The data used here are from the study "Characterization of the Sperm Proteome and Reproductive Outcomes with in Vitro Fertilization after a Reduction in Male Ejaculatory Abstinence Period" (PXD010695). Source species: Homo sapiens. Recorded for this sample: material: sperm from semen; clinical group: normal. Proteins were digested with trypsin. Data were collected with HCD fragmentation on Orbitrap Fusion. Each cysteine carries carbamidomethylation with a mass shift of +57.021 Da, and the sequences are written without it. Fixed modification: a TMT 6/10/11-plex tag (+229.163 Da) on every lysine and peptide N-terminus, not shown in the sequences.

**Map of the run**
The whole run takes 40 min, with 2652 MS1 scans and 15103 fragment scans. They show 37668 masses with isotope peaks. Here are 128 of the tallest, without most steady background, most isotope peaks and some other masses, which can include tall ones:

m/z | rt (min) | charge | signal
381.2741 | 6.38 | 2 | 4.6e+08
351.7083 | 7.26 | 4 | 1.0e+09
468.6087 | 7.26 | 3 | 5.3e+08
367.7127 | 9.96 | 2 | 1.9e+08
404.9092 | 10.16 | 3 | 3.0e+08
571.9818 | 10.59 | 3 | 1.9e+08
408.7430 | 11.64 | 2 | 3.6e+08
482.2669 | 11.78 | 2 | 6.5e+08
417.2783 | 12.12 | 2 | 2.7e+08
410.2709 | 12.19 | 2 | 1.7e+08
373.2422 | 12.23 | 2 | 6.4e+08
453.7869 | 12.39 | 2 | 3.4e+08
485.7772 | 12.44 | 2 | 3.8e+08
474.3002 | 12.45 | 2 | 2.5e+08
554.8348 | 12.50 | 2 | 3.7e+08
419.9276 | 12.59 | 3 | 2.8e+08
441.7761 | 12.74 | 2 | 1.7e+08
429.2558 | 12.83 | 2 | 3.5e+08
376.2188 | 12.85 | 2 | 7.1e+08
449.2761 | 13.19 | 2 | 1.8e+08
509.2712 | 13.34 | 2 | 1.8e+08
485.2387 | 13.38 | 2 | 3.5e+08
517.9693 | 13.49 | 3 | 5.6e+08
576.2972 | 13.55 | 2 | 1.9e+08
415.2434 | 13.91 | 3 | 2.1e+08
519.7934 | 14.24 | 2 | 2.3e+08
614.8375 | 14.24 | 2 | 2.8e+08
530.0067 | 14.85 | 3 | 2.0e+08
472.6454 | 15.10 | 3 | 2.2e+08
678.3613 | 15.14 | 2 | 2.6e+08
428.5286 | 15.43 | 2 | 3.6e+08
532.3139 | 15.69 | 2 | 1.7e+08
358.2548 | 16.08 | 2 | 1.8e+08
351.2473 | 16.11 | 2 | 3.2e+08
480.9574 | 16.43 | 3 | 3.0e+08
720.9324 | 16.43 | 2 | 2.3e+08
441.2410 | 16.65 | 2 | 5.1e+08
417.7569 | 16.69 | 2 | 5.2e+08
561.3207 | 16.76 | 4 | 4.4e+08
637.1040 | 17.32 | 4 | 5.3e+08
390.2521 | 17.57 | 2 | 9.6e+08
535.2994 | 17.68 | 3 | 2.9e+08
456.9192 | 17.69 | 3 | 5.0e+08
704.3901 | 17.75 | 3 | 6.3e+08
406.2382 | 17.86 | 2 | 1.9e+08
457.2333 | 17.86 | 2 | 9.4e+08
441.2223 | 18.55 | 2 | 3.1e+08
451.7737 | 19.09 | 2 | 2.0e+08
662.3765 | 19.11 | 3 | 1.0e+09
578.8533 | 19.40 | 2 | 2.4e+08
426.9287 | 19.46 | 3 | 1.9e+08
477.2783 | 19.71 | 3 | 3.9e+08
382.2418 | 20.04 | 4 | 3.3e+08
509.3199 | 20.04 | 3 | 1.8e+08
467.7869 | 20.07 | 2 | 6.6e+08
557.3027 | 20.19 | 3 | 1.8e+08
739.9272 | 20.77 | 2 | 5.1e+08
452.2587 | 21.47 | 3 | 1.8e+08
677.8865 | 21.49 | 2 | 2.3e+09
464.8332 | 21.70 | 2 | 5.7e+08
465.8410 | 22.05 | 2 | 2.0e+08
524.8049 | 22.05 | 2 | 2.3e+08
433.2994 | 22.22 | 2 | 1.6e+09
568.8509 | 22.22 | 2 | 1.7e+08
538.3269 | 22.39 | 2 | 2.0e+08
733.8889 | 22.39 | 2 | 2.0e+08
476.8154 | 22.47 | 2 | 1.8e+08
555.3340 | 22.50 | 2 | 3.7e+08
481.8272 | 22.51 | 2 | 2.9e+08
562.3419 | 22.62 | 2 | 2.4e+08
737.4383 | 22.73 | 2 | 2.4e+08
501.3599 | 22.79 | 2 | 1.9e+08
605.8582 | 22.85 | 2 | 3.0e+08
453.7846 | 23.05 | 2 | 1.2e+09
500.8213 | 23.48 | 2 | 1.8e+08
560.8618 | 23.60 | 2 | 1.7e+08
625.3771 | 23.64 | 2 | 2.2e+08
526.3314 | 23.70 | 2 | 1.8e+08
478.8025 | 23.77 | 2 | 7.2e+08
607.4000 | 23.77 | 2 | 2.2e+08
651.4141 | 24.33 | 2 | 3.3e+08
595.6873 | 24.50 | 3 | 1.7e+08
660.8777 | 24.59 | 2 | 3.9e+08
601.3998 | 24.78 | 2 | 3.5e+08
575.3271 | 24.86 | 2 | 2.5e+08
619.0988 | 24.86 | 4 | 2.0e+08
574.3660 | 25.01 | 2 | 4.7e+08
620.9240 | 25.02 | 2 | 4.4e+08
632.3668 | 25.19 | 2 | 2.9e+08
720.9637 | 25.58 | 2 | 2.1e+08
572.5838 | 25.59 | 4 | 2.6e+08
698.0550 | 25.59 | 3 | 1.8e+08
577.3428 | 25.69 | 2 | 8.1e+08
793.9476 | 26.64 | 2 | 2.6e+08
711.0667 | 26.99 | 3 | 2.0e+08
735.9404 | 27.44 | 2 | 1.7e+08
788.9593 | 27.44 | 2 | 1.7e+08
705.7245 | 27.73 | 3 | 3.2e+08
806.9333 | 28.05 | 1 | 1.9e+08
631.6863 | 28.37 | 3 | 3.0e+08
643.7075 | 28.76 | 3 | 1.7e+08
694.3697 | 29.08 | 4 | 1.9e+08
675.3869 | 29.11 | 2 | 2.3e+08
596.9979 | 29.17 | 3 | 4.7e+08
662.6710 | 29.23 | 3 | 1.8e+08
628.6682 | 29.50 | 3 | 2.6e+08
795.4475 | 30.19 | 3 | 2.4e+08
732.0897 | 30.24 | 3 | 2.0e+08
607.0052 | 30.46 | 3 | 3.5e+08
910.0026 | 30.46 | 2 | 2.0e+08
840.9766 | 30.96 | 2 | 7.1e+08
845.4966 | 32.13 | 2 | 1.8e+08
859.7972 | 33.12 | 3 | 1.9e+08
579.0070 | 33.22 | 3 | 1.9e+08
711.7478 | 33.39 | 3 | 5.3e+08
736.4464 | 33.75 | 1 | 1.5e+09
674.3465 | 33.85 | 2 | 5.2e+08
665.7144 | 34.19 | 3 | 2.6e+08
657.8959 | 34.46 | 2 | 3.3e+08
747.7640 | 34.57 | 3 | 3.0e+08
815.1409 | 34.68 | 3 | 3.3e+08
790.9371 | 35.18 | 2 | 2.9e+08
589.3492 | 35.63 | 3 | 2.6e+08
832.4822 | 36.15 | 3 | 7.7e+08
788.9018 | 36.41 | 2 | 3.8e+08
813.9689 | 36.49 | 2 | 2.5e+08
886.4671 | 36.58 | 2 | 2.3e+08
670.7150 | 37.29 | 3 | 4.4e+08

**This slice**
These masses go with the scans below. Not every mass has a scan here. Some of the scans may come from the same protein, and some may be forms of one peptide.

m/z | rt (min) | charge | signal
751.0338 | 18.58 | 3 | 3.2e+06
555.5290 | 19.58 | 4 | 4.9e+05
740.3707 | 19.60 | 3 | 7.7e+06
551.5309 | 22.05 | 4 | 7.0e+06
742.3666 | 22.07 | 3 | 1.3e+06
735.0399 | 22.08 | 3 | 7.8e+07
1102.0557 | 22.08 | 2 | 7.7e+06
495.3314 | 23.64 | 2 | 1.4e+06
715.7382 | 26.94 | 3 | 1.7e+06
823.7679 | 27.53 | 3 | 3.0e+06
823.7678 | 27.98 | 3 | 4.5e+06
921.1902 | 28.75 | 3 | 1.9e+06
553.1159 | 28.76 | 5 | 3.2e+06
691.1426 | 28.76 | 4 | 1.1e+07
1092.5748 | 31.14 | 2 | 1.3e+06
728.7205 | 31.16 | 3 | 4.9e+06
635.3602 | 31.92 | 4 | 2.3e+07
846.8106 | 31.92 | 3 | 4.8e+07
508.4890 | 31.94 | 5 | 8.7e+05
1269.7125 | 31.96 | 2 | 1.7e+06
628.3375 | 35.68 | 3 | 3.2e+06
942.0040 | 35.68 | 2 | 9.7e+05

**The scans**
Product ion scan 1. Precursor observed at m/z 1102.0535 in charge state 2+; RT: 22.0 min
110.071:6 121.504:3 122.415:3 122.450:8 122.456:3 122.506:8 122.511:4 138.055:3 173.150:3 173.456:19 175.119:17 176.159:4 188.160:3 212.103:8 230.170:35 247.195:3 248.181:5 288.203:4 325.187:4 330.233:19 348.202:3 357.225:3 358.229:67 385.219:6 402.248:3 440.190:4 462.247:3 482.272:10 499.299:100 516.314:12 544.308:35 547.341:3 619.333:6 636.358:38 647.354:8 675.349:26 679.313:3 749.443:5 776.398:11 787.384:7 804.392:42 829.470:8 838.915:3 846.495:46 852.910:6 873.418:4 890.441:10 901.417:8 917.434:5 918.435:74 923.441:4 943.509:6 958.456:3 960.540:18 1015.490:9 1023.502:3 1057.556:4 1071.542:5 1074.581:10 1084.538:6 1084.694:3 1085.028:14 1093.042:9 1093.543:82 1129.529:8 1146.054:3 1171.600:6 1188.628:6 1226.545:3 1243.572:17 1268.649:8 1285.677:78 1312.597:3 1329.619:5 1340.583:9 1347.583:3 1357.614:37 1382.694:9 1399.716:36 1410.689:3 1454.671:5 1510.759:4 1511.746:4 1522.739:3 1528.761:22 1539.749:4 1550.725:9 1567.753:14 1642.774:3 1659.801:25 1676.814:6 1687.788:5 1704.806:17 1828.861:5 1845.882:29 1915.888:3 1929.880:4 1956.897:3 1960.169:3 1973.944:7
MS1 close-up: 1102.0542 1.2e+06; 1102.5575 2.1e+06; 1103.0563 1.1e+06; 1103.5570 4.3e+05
Proposed peptide: QWMENPNNNPIHPNLR
Estimated confidence: almost certain, 99%
Protein: Aminopeptidase N (ANPEP, P15144)
Fragment assignments:
m/z 499.299: y4+
m/z 1093.543: precursor-NH3++
m/z 1285.677: y11+
m/z 918.435: b5+
m/z 358.229: b1+
m/z 846.495: y7+
m/z 804.392: b4+
m/z 636.358: y5+
m/z 1357.614: b9+
m/z 1399.716: y12+
m/z 544.308: b2+
m/z 230.170: intact tag
m/z 1845.882: y15+
m/z 675.349: b3+
m/z 1659.801: y14+
m/z 1528.761: y13+
m/z 330.233: a1+
m/z 960.540: y8+
m/z 175.119: y1+
m/z 1243.572: b8+
m/z 1704.806: b12+
m/z 1567.753: b11+
m/z 516.314: a2+
m/z 776.398: a4+
m/z 1074.581: y9+
m/z 482.272: y4-NH3+
m/z 890.441: a5+
m/z 1093.042: precursor-H2O++
m/z 1550.725: b11-NH3+
m/z 1015.490: b6+
m/z 1382.694: y12-NH3+
m/z 1340.583: b9-NH3+
m/z 1129.529: b7+
m/z 212.103: int NP
m/z 1268.649: y11-NH3+
m/z 901.417: b5-NH3+
m/z 829.470: y7-NH3+
m/z 647.354: a3+
m/z 619.333: y5-NH3+
m/z 1676.814: a12+
m/z 943.509: y8-NH3+
m/z 1188.628: y10+
m/z 1171.600: y10-NH3+
m/z 852.910: b12++
m/z 110.071: imm. H
m/z 385.219: y3-NH3+
m/z 1454.671: b10+
m/z 1329.619: a9+
m/z 1687.788: b12-NH3+
m/z 1828.861: y15-NH3+
m/z 749.443: y6+
m/z 923.441: y15++
m/z 1511.746: y13-NH3+
m/z 1510.759: y13-H2O+
m/z 1539.749: a11+
m/z 440.190: int NPNN
m/z 288.203: y2+
m/z 325.187: int NPI
m/z 1057.556: y9-NH3+
m/z 348.202: int PIH
m/z 462.247: int NPIH
m/z 402.248: y3+
m/z 1642.774: y14-NH3+
m/z 958.456: b14++
m/z 1226.545: b8-NH3+

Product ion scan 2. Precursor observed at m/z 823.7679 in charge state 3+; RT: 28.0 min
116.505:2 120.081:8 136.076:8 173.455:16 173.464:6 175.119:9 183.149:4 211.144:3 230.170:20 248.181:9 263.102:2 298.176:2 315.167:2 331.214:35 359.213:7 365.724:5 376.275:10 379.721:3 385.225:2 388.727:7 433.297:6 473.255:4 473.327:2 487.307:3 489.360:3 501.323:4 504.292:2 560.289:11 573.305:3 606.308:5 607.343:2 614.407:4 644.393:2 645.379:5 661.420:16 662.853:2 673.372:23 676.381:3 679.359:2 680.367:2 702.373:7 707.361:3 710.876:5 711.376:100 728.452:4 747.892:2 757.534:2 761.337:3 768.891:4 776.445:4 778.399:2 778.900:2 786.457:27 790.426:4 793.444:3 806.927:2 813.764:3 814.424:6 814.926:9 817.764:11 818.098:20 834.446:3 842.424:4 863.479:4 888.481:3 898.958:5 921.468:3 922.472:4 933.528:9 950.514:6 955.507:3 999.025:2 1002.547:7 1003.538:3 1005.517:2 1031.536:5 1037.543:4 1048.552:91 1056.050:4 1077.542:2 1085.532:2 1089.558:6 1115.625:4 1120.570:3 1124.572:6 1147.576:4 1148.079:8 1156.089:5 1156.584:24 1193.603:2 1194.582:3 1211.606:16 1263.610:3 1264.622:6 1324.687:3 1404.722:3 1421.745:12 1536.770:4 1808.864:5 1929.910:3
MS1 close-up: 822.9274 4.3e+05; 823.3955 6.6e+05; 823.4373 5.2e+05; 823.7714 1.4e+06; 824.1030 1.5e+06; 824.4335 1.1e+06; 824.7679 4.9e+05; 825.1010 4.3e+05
Proposed peptide: ENSLLFDPLSSSSSN(deam)KER
Estimated confidence: almost certain, 99%
Protein: Aminopeptidase N (ANPEP, P15144)
Fragment assignments:
m/z 711.376: y11++
m/z 1048.552: b7+
m/z 331.214: y3++
m/z 786.457: b5+
m/z 673.372: b4+
m/z 230.170: intact tag
m/z 818.098: precursor-NH3+++
m/z 661.420: y3+
m/z 1211.606: y9+
m/z 1421.745: y11+
m/z 560.289: b3+
m/z 817.764: precursor-H2O+++
m/z 175.119: y1+
m/z 933.528: b6+
m/z 120.081: imm. F
m/z 388.727: y4++
m/z 702.373: y11-H2O++
m/z 359.213: b1+
m/z 1124.572: y8+
m/z 950.514: y6+
m/z 606.308: y9++
m/z 1808.864: b15+
m/z 645.379: a4+
m/z 898.958: y14++
m/z 1056.050: y17++
m/z 768.891: y12++
m/z 473.255: b2+
m/z 776.445: y4+
m/z 1536.770: y12+
m/z 842.424: y13++
m/z 183.149: int PL-CO
m/z 1037.543: y7+
m/z 863.479: y5+
m/z 1194.582: y9-NH3+
m/z 379.721: y4-H2O++
m/z 955.507: y15++
m/z 1324.687: y10+
m/z 1404.722: y11-NH3+
m/z 211.144: int PL
m/z 487.307: int KE
m/z 1193.603: y9-H2O+
m/z 263.102: int FD
m/z 644.393: y3-NH3+
m/z 662.853: y10++
m/z 999.025: y16++
m/z 298.176: int PLS
m/z 315.167: int NSL

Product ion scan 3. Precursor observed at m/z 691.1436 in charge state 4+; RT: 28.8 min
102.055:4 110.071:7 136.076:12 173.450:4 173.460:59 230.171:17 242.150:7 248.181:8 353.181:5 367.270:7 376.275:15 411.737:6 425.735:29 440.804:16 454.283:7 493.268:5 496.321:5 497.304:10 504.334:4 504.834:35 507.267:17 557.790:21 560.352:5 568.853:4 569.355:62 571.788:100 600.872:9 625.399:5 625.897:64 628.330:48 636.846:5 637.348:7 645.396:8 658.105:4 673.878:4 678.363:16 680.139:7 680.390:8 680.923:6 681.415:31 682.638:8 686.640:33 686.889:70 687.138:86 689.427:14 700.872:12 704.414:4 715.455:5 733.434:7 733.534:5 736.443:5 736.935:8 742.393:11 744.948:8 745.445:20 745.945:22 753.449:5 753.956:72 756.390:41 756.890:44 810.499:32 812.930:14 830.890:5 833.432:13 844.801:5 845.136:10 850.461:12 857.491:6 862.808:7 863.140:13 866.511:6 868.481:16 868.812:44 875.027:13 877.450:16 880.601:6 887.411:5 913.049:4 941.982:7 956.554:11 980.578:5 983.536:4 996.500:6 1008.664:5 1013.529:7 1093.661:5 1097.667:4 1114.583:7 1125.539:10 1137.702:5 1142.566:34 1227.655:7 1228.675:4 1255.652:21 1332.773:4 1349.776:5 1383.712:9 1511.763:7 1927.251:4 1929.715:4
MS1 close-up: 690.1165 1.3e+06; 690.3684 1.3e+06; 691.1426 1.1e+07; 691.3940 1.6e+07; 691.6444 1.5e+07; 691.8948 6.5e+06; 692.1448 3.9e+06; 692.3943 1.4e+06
Proposed peptide: RFSTEYELQQLEQFKK
Estimated confidence: almost certain, 99%
Protein: Aminopeptidase N (ANPEP, P15144)
Fragment assignments:
m/z 571.788: b7++
m/z 687.138: precursor-NH3++++ isotope
m/z 753.956: y8++
m/z 686.889: precursor-NH3++++
m/z 625.897: y6++
m/z 569.355: y5++
m/z 628.330: b8++
m/z 756.890: b10++ isotope
m/z 756.390: b10++
m/z 504.834: y4++
m/z 1142.566: b7+
m/z 686.640: precursor-H2O++++
m/z 810.499: y9++
m/z 681.415: y7-NH3++
m/z 425.735: b5++
m/z 745.945: y8-NH3++ isotope
m/z 1255.652: b8+
m/z 745.445: y8-NH3++
m/z 230.171: intact tag
m/z 507.267: b6++
m/z 877.450: b12++
m/z 440.804: y3++
m/z 376.275: y1+
m/z 812.930: b11++
m/z 833.432: b5-NH3+
m/z 875.027: y10++
m/z 136.076: imm. Y
m/z 850.461: b5+
m/z 956.554: y11++
m/z 1125.539: b7-NH3+
m/z 1383.712: b9+
m/z 744.948: y8-H2O++
m/z 367.270: y2++
m/z 1013.529: b6+
m/z 1511.763: b10+
m/z 242.150: int LQ
m/z 1227.655: a8+
m/z 680.923: y7-H2O++
m/z 880.601: y3+
m/z 996.500: b6-NH3+
m/z 866.511: y10-NH3++
m/z 560.352: y5-H2O++
m/z 733.534: y2+
m/z 1137.702: y5+
m/z 1008.664: y4+
m/z 496.321: y4-NH3++
m/z 102.055: imm. E

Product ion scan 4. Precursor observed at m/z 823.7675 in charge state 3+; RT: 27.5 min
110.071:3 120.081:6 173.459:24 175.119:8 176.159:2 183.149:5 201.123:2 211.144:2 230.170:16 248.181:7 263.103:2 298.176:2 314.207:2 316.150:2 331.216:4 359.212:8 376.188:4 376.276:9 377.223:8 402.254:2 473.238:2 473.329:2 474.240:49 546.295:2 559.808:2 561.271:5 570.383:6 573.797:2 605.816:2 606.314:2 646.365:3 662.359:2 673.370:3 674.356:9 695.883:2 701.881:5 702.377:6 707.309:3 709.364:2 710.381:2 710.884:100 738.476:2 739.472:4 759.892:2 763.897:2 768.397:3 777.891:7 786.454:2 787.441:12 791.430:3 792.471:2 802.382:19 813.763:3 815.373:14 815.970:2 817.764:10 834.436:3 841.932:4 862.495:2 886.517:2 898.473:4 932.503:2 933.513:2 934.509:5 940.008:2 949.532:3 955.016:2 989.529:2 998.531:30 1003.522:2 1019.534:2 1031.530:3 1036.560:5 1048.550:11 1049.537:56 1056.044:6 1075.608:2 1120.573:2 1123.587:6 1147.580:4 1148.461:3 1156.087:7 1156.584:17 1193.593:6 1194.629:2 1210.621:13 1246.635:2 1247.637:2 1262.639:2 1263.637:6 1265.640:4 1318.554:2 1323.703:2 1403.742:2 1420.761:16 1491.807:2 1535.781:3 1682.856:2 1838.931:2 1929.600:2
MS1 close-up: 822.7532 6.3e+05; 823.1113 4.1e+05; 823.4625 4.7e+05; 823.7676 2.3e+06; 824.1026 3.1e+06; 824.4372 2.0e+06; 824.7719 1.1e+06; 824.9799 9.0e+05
The same precursor as scan 2. A modification may sit on another residue here, which would move the fragments between the two sites. Recurring here: scan 2's b1+, y1+, y3++ and y17++.
Proposed peptide: EN(deam)SLLFDPLSSSSSNKER
Estimated confidence: almost certain, 99%
Protein: Aminopeptidase N (ANPEP, P15144)
Fragment assignments:
m/z 710.884: y11++
m/z 1049.537: b7+
m/z 474.240: b2+
m/z 998.531: y16++
m/z 230.170: intact tag
m/z 1420.761: y11+
m/z 1210.621: y9+
m/z 787.441: b5+
m/z 817.764: precursor-H2O+++
m/z 674.356: b4+
m/z 359.212: b1+
m/z 175.119: y1+
m/z 1056.044: y17++
m/z 702.377: y11-NH3++
m/z 120.081: imm. F
m/z 1193.593: y9-NH3+
m/z 1123.587: y8+
m/z 934.509: b6+
m/z 701.881: y11-H2O++
m/z 183.149: int PL-CO
m/z 561.271: b3+
m/z 1036.560: y7+
m/z 841.932: y13++
m/z 376.188: int LFD
m/z 331.216: y3++
m/z 898.473: y14++
m/z 768.397: y12++
m/z 1535.781: y12+
m/z 1031.530: b7-H2O+
m/z 949.532: y6+
m/z 646.365: a4+
m/z 606.314: y9++ isotope
m/z 263.103: int FD
m/z 605.816: y9++
m/z 1682.856: y13+
m/z 955.016: y15++
m/z 473.238: int LFDP
m/z 314.207: int SLL
m/z 862.495: y5+
m/z 1403.742: y11-NH3+
m/z 933.513: y6-NH3+ isotope
m/z 662.359: y10++
m/z 201.123: int SL
m/z 1019.534: y7-NH3+
m/z 1323.703: y10+
m/z 989.529: y16-H2O++
m/z 211.144: int PL
m/z 298.176: int PLS
m/z 316.150: int N(deam)SL
m/z 932.503: y6-NH3+

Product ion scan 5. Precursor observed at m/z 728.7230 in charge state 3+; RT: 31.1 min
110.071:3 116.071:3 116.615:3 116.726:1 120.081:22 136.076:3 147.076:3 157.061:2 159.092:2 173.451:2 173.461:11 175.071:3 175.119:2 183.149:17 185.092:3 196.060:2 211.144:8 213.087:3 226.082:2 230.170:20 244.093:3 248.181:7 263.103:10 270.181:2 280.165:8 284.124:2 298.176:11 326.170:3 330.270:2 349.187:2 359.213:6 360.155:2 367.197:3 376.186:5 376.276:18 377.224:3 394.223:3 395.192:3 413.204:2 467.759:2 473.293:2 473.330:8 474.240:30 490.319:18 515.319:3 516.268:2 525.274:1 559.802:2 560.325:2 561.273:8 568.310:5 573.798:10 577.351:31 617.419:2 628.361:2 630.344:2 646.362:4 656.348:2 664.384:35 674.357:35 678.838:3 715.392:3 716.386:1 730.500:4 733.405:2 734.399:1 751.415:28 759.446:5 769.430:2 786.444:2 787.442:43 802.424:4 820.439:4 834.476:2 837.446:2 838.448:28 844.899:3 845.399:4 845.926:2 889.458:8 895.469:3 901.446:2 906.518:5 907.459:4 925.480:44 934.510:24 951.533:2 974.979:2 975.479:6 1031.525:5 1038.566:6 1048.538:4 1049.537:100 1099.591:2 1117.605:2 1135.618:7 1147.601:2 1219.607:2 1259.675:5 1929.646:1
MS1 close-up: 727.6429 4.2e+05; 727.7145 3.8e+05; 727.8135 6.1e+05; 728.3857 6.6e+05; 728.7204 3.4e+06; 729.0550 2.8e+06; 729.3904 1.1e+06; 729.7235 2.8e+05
Compared with scan 4, this peptide measures about 285.13 Da lighter. Shared peaks include that scan's b1+, b2+, b3+, b4+, b5+, b6+ and b7+. Shifted by that mass: scan 4's y5+ to 577.351 (y3+ here), y6+ to 664.384 (y4+ here), y7+ to 751.415 (y5+ here), y8+ to 838.448 (y6+ here), y9+ to 925.480 (y7+ here).
Proposed peptide: EN(deam)SLLFDPLSSSSSNK
Estimated confidence: almost certain, 99%
Protein: Aminopeptidase N (ANPEP, P15144)
Fragment assignments:
m/z 1049.537: b7+
m/z 925.480: y7+
m/z 787.442: b5+
m/z 674.357: b4+
m/z 664.384: y4+
m/z 577.351: y3+
m/z 474.240: b2+
m/z 838.448: y6+
m/z 751.415: y5+
m/z 934.510: b6+
m/z 120.081: imm. F
m/z 230.170: intact tag
m/z 490.319: y2+
m/z 376.276: y1+
m/z 183.149: int PL-CO
m/z 298.176: int PLS
m/z 263.103: int FD
m/z 280.165: int PLS-H2O
m/z 211.144: int PL
m/z 561.273: b3+
m/z 1135.618: y9+
m/z 1038.566: y8+
m/z 359.213: b1+
m/z 1031.525: b7-H2O+
m/z 1259.675: b9+
m/z 376.186: int LFD
m/z 568.310: y9++
m/z 759.446: a5+
m/z 906.518: a6+
m/z 646.362: a4+
m/z 820.439: y6-H2O+
m/z 185.092: int DP-CO
m/z 213.087: int DP
m/z 175.071: int SS
m/z 326.170: int DPL
m/z 147.076: int SS-CO
m/z 656.348: b4-H2O+
m/z 733.405: y5-H2O+
m/z 473.293: y2-NH3+
m/z 157.061: int SS-H2O
m/z 560.325: y3-NH3+
m/z 413.204: int DPLS
m/z 769.430: b5-H2O+
m/z 559.802: y9-NH3++
m/z 360.155: int FDP
m/z 1117.605: y9-H2O+

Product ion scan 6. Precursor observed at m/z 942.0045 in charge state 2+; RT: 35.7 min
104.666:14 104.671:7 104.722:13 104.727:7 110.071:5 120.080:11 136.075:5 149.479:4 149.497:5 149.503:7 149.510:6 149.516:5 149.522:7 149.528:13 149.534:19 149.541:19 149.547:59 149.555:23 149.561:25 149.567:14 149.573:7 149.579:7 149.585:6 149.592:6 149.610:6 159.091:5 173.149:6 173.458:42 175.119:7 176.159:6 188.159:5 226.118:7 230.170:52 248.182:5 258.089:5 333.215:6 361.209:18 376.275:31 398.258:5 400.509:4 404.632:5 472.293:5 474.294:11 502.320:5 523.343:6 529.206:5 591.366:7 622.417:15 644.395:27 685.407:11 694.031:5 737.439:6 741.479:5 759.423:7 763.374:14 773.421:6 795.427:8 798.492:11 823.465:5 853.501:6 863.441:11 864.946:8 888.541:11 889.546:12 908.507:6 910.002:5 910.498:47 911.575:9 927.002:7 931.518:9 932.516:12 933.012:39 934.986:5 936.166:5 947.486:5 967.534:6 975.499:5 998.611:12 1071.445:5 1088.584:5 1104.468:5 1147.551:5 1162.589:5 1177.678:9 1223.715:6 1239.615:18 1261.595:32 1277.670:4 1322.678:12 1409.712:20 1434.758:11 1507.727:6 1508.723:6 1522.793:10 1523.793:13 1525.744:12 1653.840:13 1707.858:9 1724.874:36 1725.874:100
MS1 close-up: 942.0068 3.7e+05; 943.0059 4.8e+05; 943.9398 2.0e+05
Proposed peptide: MLSSFLSEDVFK and a sodium ion in place of a proton (+21.982 Da), position not fixed by the fragments
Estimated confidence: highly likely, 90%
Protein: Aminopeptidase N (ANPEP, P15144)
Fragment assignments:
m/z 230.170: intact tag
m/z 1261.595: b9+
m/z 376.275: y1+
m/z 1409.712: y10+
m/z 361.209: b1+
m/z 622.417: y3+
m/z 1523.793: y11+ isotope
m/z 1322.678: y9+
m/z 120.080: imm. F
m/z 474.294: b2+
m/z 1522.793: y11+
m/z 795.427: b5+
m/z 759.423: y4+
m/z 523.343: y2+
m/z 908.507: b6+
m/z 333.215: a1+
m/z 1508.723: b11+ isotope
m/z 1507.727: b11+
m/z 1088.584: y7+
m/z 975.499: y6+

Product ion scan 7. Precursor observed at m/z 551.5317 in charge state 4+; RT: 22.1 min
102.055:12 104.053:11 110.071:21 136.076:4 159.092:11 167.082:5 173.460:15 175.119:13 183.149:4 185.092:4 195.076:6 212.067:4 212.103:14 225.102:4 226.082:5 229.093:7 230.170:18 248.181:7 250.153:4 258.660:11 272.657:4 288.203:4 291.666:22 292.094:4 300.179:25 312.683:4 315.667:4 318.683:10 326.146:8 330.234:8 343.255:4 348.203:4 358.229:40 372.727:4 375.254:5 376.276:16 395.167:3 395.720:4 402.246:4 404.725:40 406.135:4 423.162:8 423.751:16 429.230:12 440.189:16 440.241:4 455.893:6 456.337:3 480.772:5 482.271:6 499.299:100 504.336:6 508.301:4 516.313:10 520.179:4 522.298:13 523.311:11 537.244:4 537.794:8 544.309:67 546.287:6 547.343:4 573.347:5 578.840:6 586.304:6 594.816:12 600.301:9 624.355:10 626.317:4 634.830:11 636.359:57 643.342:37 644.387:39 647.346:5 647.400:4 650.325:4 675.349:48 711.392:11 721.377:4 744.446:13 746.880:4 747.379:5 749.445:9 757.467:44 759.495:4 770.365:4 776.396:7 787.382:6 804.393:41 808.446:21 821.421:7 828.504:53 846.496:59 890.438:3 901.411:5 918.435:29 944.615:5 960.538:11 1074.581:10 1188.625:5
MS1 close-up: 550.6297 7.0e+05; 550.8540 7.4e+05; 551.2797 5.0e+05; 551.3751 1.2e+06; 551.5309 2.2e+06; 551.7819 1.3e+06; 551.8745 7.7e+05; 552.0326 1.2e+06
The same neutral mass as scan 1, in a different charge state and at about the same time. Recurring here: that scan's y3+, y4+, y5+, y6+, y7+, y8+, y9+ and y10+.
Proposed peptide: QWMENPNNNPIHPNLR
Estimated confidence: almost certain, 99%
Protein: Aminopeptidase N (ANPEP, P15144)
Fragment assignments:
m/z 499.299: y4+
m/z 544.309: b2+
m/z 846.496: y7+
m/z 636.359: y5+
m/z 675.349: b3+
m/z 804.393: b4+
m/z 358.229: b1+
m/z 643.342: y11++
m/z 918.435: b5+
m/z 110.071: imm. H
m/z 230.170: intact tag
m/z 423.751: y7++
m/z 440.189: int NPNN
m/z 212.103: int NP
m/z 175.119: y1+
m/z 594.816: y10++
m/z 102.055: imm. E
m/z 429.230: y11+++
m/z 960.538: y8+
m/z 104.053: imm. M
m/z 634.830: y11-NH3++
m/z 159.092: imm. W
m/z 516.313: a2+
m/z 318.683: y5++
m/z 1074.581: y9+
m/z 749.445: y6+
m/z 326.146: int NPN
m/z 330.234: a1+
m/z 537.794: y9++
m/z 776.396: a4+
m/z 229.093: int NN
m/z 482.271: y4-NH3+
m/z 586.304: y10-NH3++
m/z 901.411: b5-NH3+
m/z 1188.625: y10+
m/z 480.772: y8++
m/z 288.203: y2+
m/z 250.153: y4++
m/z 650.325: int PNNNPI
m/z 348.203: int PIH
m/z 537.244: int PNNNP
m/z 402.246: y3+
m/z 890.438: a5+

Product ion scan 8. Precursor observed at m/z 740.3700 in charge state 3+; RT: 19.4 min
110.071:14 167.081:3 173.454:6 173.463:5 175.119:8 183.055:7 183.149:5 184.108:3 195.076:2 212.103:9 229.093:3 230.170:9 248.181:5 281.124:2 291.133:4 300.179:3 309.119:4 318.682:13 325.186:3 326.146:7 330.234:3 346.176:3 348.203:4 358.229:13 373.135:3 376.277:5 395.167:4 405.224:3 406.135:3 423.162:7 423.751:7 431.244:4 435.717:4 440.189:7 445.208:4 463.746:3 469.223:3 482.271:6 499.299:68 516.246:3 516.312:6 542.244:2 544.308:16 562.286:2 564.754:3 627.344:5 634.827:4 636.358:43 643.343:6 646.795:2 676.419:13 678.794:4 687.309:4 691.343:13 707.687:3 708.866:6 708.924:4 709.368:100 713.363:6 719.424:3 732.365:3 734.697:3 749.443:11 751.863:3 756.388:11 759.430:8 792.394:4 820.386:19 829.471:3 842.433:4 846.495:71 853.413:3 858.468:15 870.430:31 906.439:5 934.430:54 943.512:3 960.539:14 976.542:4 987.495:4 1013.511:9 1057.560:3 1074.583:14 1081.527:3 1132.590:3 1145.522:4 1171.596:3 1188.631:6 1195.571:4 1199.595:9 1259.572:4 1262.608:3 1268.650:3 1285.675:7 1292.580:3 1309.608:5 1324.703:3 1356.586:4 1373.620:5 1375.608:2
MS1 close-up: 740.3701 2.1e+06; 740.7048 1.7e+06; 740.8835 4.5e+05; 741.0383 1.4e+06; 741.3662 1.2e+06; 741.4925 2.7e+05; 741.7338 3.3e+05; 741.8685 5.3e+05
Relative to scan 7, this peptide measures about 15.99 Da heavier. Recurring here: scan 7's y5++, y6+, y7+, y7++, y8+, y9+, y10+ and y11++. Shifted by that mass: that scan's b3+ to 691.343, b4+ to 820.386, b5+ to 934.430.
Proposed peptide: QWM(ox)ENPNNNPIHPNLR
Estimated confidence: almost certain, 99%
Protein: Aminopeptidase N (ANPEP, P15144)
Fragment assignments:
m/z 846.495: y7+
m/z 499.299: y4+
m/z 934.430: b5+
m/z 636.358: y5+
m/z 870.430: b5-CH4SO+
m/z 820.386: b4+
m/z 544.308: b2+
m/z 960.539: y8+
m/z 110.071: imm. H
m/z 1074.583: y9+
m/z 691.343: b3+
m/z 358.229: b1+
m/z 318.682: y5++
m/z 749.443: y6+
m/z 756.388: b4-CH4SO+
m/z 230.170: intact tag
m/z 212.103: int NP
m/z 175.119: y1+
m/z 423.751: y7++
m/z 326.146: int NPN
m/z 440.189: int NPNN
m/z 1285.675: y11+
m/z 643.343: y11++
m/z 482.271: y4-NH3+
m/z 516.312: a2+
m/z 1188.631: y10+
m/z 1373.620: b9+
m/z 627.344: b3-CH4SO+
m/z 906.439: a5+
m/z 1309.608: b9-CH4SO+
m/z 1195.571: b8-CH4SO+
m/z 1259.572: b8+
m/z 348.203: int PIH
m/z 634.827: y11-NH3++
m/z 1356.586: b9-NH3+
m/z 1145.522: b7+
m/z 792.394: a4+
m/z 734.697: precursor-NH3+++
m/z 1081.527: b7-CH4SO+
m/z 1171.596: y10-NH3+
m/z 829.471: y7-NH3+
m/z 229.093: int NN
m/z 325.186: int NPI
m/z 330.234: a1+
m/z 1268.650: y11-NH3+
m/z 184.108: int NP-CO
m/z 1057.560: y9-NH3+
m/z 943.512: y8-NH3+

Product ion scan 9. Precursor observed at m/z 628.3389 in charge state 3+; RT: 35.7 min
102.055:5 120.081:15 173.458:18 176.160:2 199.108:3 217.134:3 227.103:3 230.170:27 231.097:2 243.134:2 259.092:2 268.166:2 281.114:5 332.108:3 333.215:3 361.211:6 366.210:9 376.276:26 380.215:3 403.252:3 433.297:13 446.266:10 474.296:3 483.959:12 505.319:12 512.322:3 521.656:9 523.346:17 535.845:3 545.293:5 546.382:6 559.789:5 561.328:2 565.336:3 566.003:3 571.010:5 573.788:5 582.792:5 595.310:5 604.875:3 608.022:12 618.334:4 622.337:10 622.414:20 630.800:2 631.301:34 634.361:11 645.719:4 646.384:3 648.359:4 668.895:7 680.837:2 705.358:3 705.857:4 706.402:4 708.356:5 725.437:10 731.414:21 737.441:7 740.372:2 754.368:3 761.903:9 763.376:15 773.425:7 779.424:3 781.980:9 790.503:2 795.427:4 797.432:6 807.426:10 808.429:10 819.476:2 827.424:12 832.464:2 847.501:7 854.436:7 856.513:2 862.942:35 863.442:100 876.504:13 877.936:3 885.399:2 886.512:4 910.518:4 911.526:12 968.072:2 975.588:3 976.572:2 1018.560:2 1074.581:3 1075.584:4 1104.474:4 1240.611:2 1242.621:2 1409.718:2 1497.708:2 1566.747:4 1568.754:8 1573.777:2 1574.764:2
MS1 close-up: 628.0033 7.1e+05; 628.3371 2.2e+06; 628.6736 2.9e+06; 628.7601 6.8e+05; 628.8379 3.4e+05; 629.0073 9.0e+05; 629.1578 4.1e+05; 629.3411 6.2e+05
Same neutral mass as scan 6, at another charge and at about the same time. A modification may sit on another residue here, which would move the fragments between the two sites. Shared peaks include that scan's b1+, b2+, b5+, y1+, y2+, y3+ and y10+.
Proposed peptide: MLSSFLSEDVFK and a sodium ion in place of a proton (+21.982 Da), position not fixed by the fragments
Estimated confidence: highly likely, 90%
Protein: Aminopeptidase N (ANPEP, P15144)
Fragment assignments:
m/z 230.170: intact tag
m/z 376.276: y1+
m/z 622.414: y3+
m/z 523.346: y2+
m/z 120.081: imm. F
m/z 622.337: precursor-H2O+++
m/z 761.903: y11++
m/z 737.441: y4+
m/z 361.211: b1+
m/z 795.427: b5+
m/z 648.359: b4+
m/z 705.857: y10++ isotope
m/z 618.334: y8++
m/z 333.215: a1+
m/z 705.358: y10++
m/z 474.296: b2+
m/z 561.328: b3+
m/z 1409.718: y10+

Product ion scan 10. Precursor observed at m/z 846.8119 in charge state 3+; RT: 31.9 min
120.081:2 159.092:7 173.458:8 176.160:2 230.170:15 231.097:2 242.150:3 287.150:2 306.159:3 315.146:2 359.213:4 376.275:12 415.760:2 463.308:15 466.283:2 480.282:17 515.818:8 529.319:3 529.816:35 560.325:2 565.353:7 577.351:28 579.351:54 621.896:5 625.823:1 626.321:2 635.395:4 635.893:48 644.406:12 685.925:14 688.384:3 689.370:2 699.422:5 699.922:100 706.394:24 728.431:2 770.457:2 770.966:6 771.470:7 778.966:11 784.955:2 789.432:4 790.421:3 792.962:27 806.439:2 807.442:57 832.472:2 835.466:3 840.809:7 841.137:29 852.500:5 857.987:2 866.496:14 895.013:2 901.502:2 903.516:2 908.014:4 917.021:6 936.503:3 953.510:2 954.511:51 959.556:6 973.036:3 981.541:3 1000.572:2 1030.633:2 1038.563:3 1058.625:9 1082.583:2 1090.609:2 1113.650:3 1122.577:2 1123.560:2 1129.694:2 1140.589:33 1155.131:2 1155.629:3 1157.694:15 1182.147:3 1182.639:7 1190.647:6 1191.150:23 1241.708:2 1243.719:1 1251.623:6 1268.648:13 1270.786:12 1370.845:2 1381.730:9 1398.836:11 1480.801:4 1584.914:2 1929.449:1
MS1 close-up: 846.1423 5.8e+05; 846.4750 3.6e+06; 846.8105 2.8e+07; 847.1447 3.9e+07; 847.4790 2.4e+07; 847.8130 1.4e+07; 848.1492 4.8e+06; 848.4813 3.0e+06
Proposed peptide: ENKEVVLQWFTENSK
Estimated confidence: almost certain, 99%
Protein: Aminopeptidase N (ANPEP, P15144)
Fragment assignments:
m/z 699.922: b8++
m/z 807.442: y5+
m/z 579.351: b6++
m/z 954.511: y6+
m/z 635.893: b7++
m/z 529.816: b5++
m/z 1140.589: y7+
m/z 841.137: precursor-NH3+++
m/z 577.351: y3+
m/z 792.962: b9++
m/z 706.394: y4+
m/z 480.282: b4++
m/z 230.170: intact tag
m/z 1157.694: b6+
m/z 463.308: y2+
m/z 866.496: b10++
m/z 1268.648: y8+
m/z 1270.786: b7+
m/z 376.275: y1+
m/z 1398.836: b8+
m/z 1058.625: b5+
m/z 1381.730: y9+
m/z 159.092: imm. W
m/z 840.809: precursor-H2O+++
m/z 917.021: b11++
m/z 1251.623: y8-NH3+
m/z 959.556: b4+
m/z 908.014: b11-H2O++
m/z 359.213: b1+
m/z 789.432: y5-H2O+
m/z 1480.801: y10+
m/z 981.541: b12++
m/z 936.503: y6-H2O+
m/z 242.150: int LQ
m/z 973.036: b12-NH3++
m/z 688.384: y4-H2O+
m/z 790.421: y5-NH3+
m/z 1038.563: b13++
m/z 689.370: y4-NH3+
m/z 1584.914: b9+
m/z 1090.609: y14++
m/z 626.321: y8-NH3++
m/z 560.325: y3-NH3+
m/z 1123.560: y7-NH3+
m/z 231.097: int TE
m/z 1129.694: a6+
m/z 857.987: b10-NH3++
m/z 120.081: imm. F
m/z 415.760: b3++
m/z 1370.845: a8+
m/z 1030.633: a5+
m/z 1122.577: y7-H2O+
m/z 287.150: int QW-CO
m/z 315.146: int QW
m/z 625.823: y8-H2O++

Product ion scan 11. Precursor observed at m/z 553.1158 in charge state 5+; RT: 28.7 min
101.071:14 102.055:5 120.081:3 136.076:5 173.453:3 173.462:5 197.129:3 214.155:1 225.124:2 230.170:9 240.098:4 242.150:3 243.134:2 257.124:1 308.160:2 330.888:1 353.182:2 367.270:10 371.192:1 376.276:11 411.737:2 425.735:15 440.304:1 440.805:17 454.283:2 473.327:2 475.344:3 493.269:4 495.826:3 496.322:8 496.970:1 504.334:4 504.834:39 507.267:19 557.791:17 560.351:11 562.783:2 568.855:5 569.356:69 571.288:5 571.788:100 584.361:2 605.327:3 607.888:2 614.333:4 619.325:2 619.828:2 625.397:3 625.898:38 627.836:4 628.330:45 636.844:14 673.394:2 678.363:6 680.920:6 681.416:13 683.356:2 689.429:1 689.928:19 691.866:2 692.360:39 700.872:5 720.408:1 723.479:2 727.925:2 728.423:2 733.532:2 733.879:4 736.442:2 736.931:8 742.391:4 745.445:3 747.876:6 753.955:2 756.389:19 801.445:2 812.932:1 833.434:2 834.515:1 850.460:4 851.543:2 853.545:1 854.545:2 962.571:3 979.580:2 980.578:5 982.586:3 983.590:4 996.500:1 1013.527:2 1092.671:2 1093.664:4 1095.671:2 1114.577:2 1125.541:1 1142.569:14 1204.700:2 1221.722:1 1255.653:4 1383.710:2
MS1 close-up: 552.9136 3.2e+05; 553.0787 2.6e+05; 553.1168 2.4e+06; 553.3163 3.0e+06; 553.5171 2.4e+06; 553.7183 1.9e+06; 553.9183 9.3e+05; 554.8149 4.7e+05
Same neutral mass as scan 3, in a different charge state and at about the same time. Shared peaks include that scan's y1+, y2+, y2++, y3++, y4++, y5++, y6++ and y8++.
Proposed peptide: RFSTEYELQQLEQFKK
Estimated confidence: almost certain, 99%
Protein: Aminopeptidase N (ANPEP, P15144)
Fragment assignments:
m/z 571.788: b7++
m/z 569.356: y5++
m/z 628.330: b8++
m/z 692.360: b9++
m/z 504.834: y4++
m/z 625.898: y6++
m/z 507.267: b6++
m/z 689.928: y7++
m/z 756.389: b10++
m/z 440.805: y3++
m/z 425.735: b5++
m/z 101.071: imm. Q
m/z 1142.569: b7+
m/z 681.416: y7-NH3++
m/z 376.276: y1+
m/z 560.351: y5-H2O++
m/z 367.270: y2++
m/z 230.170: intact tag
m/z 496.322: y4-NH3++
m/z 747.876: b10-NH3++
m/z 680.920: y7-H2O++
m/z 136.076: imm. Y
m/z 102.055: imm. E
m/z 1255.653: b8+
m/z 850.460: b5+
m/z 745.445: y8-NH3++
m/z 242.150: int LQ
m/z 120.081: imm. F
m/z 833.434: b5-NH3+
m/z 753.955: y8++
m/z 619.828: b8-H2O++ isotope
m/z 353.182: int ELQ-H2O
m/z 562.783: b7-H2O++
m/z 619.325: b8-H2O++
m/z 1013.527: b6+
m/z 1114.577: a7+
m/z 1383.710: b9+
m/z 683.356: b9-H2O++
m/z 243.134: int EL
m/z 225.124: int EL-H2O
m/z 733.532: y2+
m/z 371.192: int ELQ
m/z 257.124: int QQ
m/z 214.155: int LQ-CO
m/z 1125.541: b7-NH3+
m/z 812.932: b11++
m/z 996.500: b6-NH3+

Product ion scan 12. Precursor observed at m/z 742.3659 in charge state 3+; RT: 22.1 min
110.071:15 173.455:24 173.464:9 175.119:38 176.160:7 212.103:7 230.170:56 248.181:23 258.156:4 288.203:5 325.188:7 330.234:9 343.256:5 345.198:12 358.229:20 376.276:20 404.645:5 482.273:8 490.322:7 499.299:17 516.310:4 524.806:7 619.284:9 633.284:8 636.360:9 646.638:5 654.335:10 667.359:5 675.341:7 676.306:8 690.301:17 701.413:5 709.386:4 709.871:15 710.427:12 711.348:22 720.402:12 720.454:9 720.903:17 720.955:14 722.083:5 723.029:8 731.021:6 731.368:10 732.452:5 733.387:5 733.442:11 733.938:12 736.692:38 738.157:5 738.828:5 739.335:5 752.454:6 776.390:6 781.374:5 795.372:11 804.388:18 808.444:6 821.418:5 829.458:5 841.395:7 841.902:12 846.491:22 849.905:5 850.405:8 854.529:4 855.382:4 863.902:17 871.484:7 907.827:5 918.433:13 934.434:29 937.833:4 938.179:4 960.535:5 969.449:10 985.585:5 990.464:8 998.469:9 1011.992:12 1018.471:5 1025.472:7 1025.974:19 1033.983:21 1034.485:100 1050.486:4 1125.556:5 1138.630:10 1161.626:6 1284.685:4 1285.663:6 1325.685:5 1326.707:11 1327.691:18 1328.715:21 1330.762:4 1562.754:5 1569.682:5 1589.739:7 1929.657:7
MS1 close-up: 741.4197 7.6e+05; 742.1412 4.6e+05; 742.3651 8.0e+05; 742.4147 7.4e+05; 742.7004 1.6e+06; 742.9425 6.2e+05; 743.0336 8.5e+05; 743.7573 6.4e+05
Proposed peptide: unknown

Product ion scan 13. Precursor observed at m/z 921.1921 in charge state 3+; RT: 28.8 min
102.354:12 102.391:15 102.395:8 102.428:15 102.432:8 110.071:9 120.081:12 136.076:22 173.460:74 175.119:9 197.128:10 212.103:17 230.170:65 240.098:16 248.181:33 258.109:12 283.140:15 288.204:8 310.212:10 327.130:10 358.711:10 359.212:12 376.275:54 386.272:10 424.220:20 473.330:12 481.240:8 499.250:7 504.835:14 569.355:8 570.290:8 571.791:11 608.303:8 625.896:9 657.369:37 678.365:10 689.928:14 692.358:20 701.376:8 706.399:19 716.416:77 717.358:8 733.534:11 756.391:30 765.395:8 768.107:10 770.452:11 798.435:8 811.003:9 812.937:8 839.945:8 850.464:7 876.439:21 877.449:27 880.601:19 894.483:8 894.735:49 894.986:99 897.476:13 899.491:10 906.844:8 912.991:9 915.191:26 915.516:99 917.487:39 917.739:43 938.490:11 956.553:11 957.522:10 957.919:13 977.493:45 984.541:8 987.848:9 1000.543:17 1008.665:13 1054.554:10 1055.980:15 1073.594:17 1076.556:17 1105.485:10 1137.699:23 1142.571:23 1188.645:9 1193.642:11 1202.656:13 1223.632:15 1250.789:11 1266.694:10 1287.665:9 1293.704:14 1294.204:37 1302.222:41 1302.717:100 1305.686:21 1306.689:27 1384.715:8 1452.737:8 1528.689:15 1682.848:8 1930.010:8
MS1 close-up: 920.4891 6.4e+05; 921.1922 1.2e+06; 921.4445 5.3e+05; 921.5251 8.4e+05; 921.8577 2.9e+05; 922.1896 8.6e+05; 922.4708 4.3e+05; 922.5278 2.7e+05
The same neutral mass as scan 3, at another charge and at about the same time. The peaks in common include scan 3's y2+, y3+, y4+, y4++, y5+, y5++, y6++ and y11++.
Proposed peptide: RFSTEYELQQLEQFKK
Estimated confidence: almost certain, 99%
Protein: Aminopeptidase N (ANPEP, P15144)
Fragment assignments:
m/z 915.516: precursor-NH3+++
m/z 230.170: intact tag
m/z 376.275: y1+
m/z 756.391: b10++
m/z 877.449: b12++
m/z 915.191: precursor-H2O+++
m/z 1142.571: b7+
m/z 1137.699: y5+
m/z 136.076: imm. Y
m/z 692.358: b9++
m/z 880.601: y3+
m/z 504.835: y4++
m/z 689.928: y7++
m/z 1008.665: y4+
m/z 120.081: imm. F
m/z 571.791: b7++
m/z 1193.642: b15++
m/z 956.553: y11++
m/z 1250.789: y6+
m/z 733.534: y2+
m/z 386.272: b1+
m/z 625.896: y6++
m/z 1188.645: y15++
m/z 812.937: b11++
m/z 569.355: y5++
m/z 499.250: int ELQQ
m/z 850.464: b5+

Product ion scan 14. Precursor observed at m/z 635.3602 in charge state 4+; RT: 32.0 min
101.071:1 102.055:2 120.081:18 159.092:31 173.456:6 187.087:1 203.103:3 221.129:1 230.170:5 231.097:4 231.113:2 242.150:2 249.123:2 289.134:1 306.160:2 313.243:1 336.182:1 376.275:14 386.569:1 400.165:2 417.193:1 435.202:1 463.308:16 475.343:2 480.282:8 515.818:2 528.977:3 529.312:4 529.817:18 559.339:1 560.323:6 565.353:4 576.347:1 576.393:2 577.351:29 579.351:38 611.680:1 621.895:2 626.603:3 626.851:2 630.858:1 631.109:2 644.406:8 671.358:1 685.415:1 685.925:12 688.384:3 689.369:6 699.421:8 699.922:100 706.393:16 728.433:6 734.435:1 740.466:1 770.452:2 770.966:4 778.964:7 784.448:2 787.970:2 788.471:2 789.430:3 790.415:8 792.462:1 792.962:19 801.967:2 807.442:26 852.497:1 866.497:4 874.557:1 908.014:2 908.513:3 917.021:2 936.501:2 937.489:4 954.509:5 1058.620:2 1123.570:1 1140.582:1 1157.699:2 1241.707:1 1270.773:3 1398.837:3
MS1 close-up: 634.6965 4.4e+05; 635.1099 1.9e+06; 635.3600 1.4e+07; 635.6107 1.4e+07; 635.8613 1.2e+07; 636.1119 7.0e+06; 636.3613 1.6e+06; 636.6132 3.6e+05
Same neutral mass as scan 10, in a different charge state and at about the same time. Shared peaks include scan 10's b11++, y1+, y2+, y3+, y4+, y5+, y6+ and y7+.
Proposed peptide: ENKEVVLQWFTENSK
Estimated confidence: almost certain, 99%
Protein: Aminopeptidase N (ANPEP, P15144)
Fragment assignments:
m/z 699.922: b8++
m/z 579.351: b6++
m/z 159.092: imm. W
m/z 577.351: y3+
m/z 807.442: y5+
m/z 792.962: b9++
m/z 529.817: b5++
m/z 120.081: imm. F
m/z 706.393: y4+
m/z 463.308: y2+
m/z 376.275: y1+
m/z 790.415: y5-NH3+
m/z 480.282: b4++
m/z 689.369: y4-NH3+
m/z 560.323: y3-NH3+
m/z 230.170: intact tag
m/z 954.509: y6+
m/z 937.489: y6-NH3+
m/z 231.097: int TE
m/z 866.497: b10++
m/z 688.384: y4-H2O+
m/z 203.103: int TE-CO
m/z 1398.837: b8+
m/z 1270.773: b7+
m/z 789.430: y5-H2O+
m/z 908.513: b11-NH3++
m/z 242.150: int LQ
m/z 1157.699: b6+
m/z 936.501: y6-H2O+
m/z 249.123: int FT
m/z 908.014: b11-H2O++
m/z 784.448: b9-NH3++
m/z 231.113: int FT-H2O
m/z 631.109: precursor-NH3++++
m/z 917.021: b11++
m/z 1058.620: b5+
m/z 102.055: imm. E
m/z 101.071: imm. Q
m/z 417.193: int WFT-H2O
m/z 435.202: int WFT
m/z 630.858: precursor-H2O++++
m/z 559.339: y3-H2O+
m/z 1123.570: y7-NH3+
m/z 221.129: int FT-CO
m/z 1140.582: y7+

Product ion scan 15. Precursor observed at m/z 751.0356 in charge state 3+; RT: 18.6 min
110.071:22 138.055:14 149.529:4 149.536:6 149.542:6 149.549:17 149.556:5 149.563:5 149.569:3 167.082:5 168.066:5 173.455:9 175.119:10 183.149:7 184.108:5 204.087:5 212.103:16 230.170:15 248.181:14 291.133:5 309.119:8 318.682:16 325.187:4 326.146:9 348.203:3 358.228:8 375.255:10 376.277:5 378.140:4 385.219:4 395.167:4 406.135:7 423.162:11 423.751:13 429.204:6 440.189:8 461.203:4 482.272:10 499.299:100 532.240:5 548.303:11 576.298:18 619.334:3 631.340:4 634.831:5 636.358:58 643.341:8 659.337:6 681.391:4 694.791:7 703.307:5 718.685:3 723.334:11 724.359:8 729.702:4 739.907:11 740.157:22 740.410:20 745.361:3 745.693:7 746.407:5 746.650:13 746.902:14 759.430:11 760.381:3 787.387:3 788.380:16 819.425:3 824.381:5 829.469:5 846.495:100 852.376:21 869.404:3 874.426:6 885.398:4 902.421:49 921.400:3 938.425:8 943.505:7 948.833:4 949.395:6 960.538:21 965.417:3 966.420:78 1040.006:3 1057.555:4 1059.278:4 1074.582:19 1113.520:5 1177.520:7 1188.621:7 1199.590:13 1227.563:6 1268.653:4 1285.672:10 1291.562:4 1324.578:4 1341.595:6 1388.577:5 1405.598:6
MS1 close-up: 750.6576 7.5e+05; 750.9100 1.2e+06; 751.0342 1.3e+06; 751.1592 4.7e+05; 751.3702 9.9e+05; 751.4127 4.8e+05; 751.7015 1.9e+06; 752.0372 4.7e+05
Relative to scan 8, this peptide measures about 32.00 Da heavier. Shared peaks include that scan's y5++, y7+, y7++, y8+, y9+, y10+, y11+ and y11++. Shifted by that mass: scan 8's b2+ to 576.298, b3+ to 723.334, b4+ to 852.376, b5+ to 966.420, b7+ to 1177.520.
Proposed peptide: QW(diox)M(ox)ENPNNNPIHPNLR
Estimated confidence: highly likely, 90%
Protein: Aminopeptidase N (ANPEP, P15144)
Fragment assignments:
m/z 846.495: y7+
m/z 499.299: y4+
m/z 966.420: b5+
m/z 636.358: y5+
m/z 902.421: b5-CH4SO+
m/z 110.071: imm. H
m/z 960.538: y8+
m/z 852.376: b4+
m/z 1074.582: y9+
m/z 576.298: b2+
m/z 788.380: b4-CH4SO+
m/z 318.682: y5++
m/z 212.103: int NP
m/z 230.170: intact tag
m/z 423.751: y7++
m/z 723.334: b3+
m/z 548.303: a2+
m/z 1285.672: y11+
m/z 175.119: y1+
m/z 482.272: y4-NH3+
m/z 326.146: int NPN
m/z 938.425: y15-H2O++
m/z 358.228: b1+
m/z 440.189: int NPNN
m/z 643.341: y11++
m/z 1188.621: y10+
m/z 943.505: y8-NH3+
m/z 745.693: precursor-NH3+++ isotope
m/z 1177.520: b7+
m/z 659.337: b3-CH4SO+
m/z 1405.598: b9+
m/z 949.395: b5-NH3+
m/z 1341.595: b9-CH4SO+
m/z 1227.563: b8-CH4SO+
m/z 1113.520: b7-CH4SO+
m/z 634.831: y11-NH3++
m/z 824.381: a4+
m/z 184.108: int NP-CO
m/z 829.469: y7-NH3+
m/z 1388.577: b9-NH3+
m/z 1057.555: y9-NH3+
m/z 729.702: precursor-CH4SO+++
m/z 1268.653: y11-NH3+
m/z 325.187: int NPI
m/z 1291.562: b8+
m/z 385.219: y3-NH3+
m/z 348.203: int PIH
m/z 619.334: y5-NH3+
m/z 745.361: precursor-NH3+++

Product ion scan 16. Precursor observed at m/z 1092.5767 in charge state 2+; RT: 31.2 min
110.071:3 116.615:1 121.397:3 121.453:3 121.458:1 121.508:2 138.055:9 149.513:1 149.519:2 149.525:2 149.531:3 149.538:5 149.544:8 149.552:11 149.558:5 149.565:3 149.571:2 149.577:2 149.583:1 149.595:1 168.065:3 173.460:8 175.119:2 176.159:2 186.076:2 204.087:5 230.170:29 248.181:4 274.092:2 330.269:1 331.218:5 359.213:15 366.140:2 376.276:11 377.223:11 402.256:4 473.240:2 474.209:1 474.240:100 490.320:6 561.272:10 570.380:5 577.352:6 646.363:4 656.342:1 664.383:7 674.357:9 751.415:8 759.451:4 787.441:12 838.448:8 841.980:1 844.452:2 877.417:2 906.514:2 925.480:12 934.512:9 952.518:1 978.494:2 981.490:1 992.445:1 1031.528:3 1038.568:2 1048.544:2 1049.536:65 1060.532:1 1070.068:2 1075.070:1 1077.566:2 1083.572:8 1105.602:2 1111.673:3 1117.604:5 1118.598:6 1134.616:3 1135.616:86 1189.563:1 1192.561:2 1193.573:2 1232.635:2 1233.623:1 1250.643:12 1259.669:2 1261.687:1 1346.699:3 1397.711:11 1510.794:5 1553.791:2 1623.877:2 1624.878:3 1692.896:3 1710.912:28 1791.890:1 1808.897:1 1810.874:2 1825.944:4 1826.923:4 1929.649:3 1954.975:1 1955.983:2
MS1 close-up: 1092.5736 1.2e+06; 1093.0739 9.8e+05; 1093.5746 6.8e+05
Same neutral mass as scan 5, at another charge and at about the same time. Shared peaks include that scan's y2+, y3+, y4+, y5+, y6+, y7+, y8+ and y9+.
Proposed peptide: EN(deam)SLLFDPLSSSSSNK
Estimated confidence: almost certain, 99%
Protein: Aminopeptidase N (ANPEP, P15144)
Fragment assignments:
m/z 474.240: b2+
m/z 1135.616: y9+
m/z 1049.536: b7+
m/z 230.170: intact tag
m/z 1710.912: y14+
m/z 359.213: b1+
m/z 925.480: y7+
m/z 1250.643: y10+
m/z 787.441: b5+
m/z 376.276: y1+
m/z 1397.711: y11+
m/z 561.272: b3+
m/z 674.357: b4+
m/z 934.512: b6+
m/z 751.415: y5+
m/z 838.448: y6+
m/z 1083.572: precursor-H2O++
m/z 664.383: y4+
m/z 1118.598: y9-NH3+
m/z 577.352: y3+
m/z 490.320: y2+
m/z 1510.794: y12+
m/z 331.218: a1+
m/z 1117.604: y9-H2O+
m/z 1825.944: y15+
m/z 759.451: a5+
m/z 646.363: a4+
m/z 1624.878: y13+ isotope
m/z 1346.699: b10+
m/z 1031.528: b7-H2O+
m/z 1692.896: y14-H2O+
m/z 906.514: a6+
m/z 1259.669: b9+
m/z 473.240: int LFDP
m/z 1038.568: y8+
m/z 1623.877: y13+
m/z 1232.635: y10-H2O+
m/z 1233.623: y10-NH3+
m/z 656.342: b4-H2O+

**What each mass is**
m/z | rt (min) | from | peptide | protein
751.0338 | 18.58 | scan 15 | QW(diox)M(ox)ENPNNNPIHPNLR | ANPEP
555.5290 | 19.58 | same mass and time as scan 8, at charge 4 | QWM(ox)ENPNNNPIHPNLR | ANPEP
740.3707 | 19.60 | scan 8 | QWM(ox)ENPNNNPIHPNLR | ANPEP
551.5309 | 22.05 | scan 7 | QWMENPNNNPIHPNLR | ANPEP
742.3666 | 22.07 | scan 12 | not assigned | -
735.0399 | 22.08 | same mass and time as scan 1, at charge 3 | QWMENPNNNPIHPNLR | ANPEP
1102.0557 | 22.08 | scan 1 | QWMENPNNNPIHPNLR | ANPEP
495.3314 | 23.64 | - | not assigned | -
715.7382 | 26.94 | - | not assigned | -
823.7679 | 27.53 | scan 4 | EN(deam)SLLFDPLSSSSSNKER | ANPEP
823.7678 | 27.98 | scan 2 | ENSLLFDPLSSSSSN(deam)KER | ANPEP
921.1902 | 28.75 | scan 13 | RFSTEYELQQLEQFKK | ANPEP
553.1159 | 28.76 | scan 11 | RFSTEYELQQLEQFKK | ANPEP
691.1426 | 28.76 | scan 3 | RFSTEYELQQLEQFKK | ANPEP
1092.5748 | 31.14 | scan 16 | EN(deam)SLLFDPLSSSSSNK | ANPEP
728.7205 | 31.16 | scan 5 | EN(deam)SLLFDPLSSSSSNK | ANPEP
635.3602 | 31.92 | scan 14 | ENKEVVLQWFTENSK | ANPEP
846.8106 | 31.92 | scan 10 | ENKEVVLQWFTENSK | ANPEP
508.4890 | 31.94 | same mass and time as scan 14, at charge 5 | ENKEVVLQWFTENSK | ANPEP
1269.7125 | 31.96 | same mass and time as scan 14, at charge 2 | ENKEVVLQWFTENSK | ANPEP
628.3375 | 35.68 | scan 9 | MLSSFLSEDVFK, carrying a sodium ion in place of a proton (+21.982 Da) at an undetermined site | ANPEP
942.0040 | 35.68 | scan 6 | MLSSFLSEDVFK + a sodium ion in place of a proton (+21.982 Da) (site open) | ANPEP

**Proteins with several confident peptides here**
- Scans 1, 2, 3, 4, 5, 6, 7, 8, 9, 10, 11, 13, 14, 15 and 16: 6 peptides of Aminopeptidase N (ANPEP, P15144). These scans cover residues 364-381, 486-497, 778-793, 908-923 and 953-967 of its 967 residues.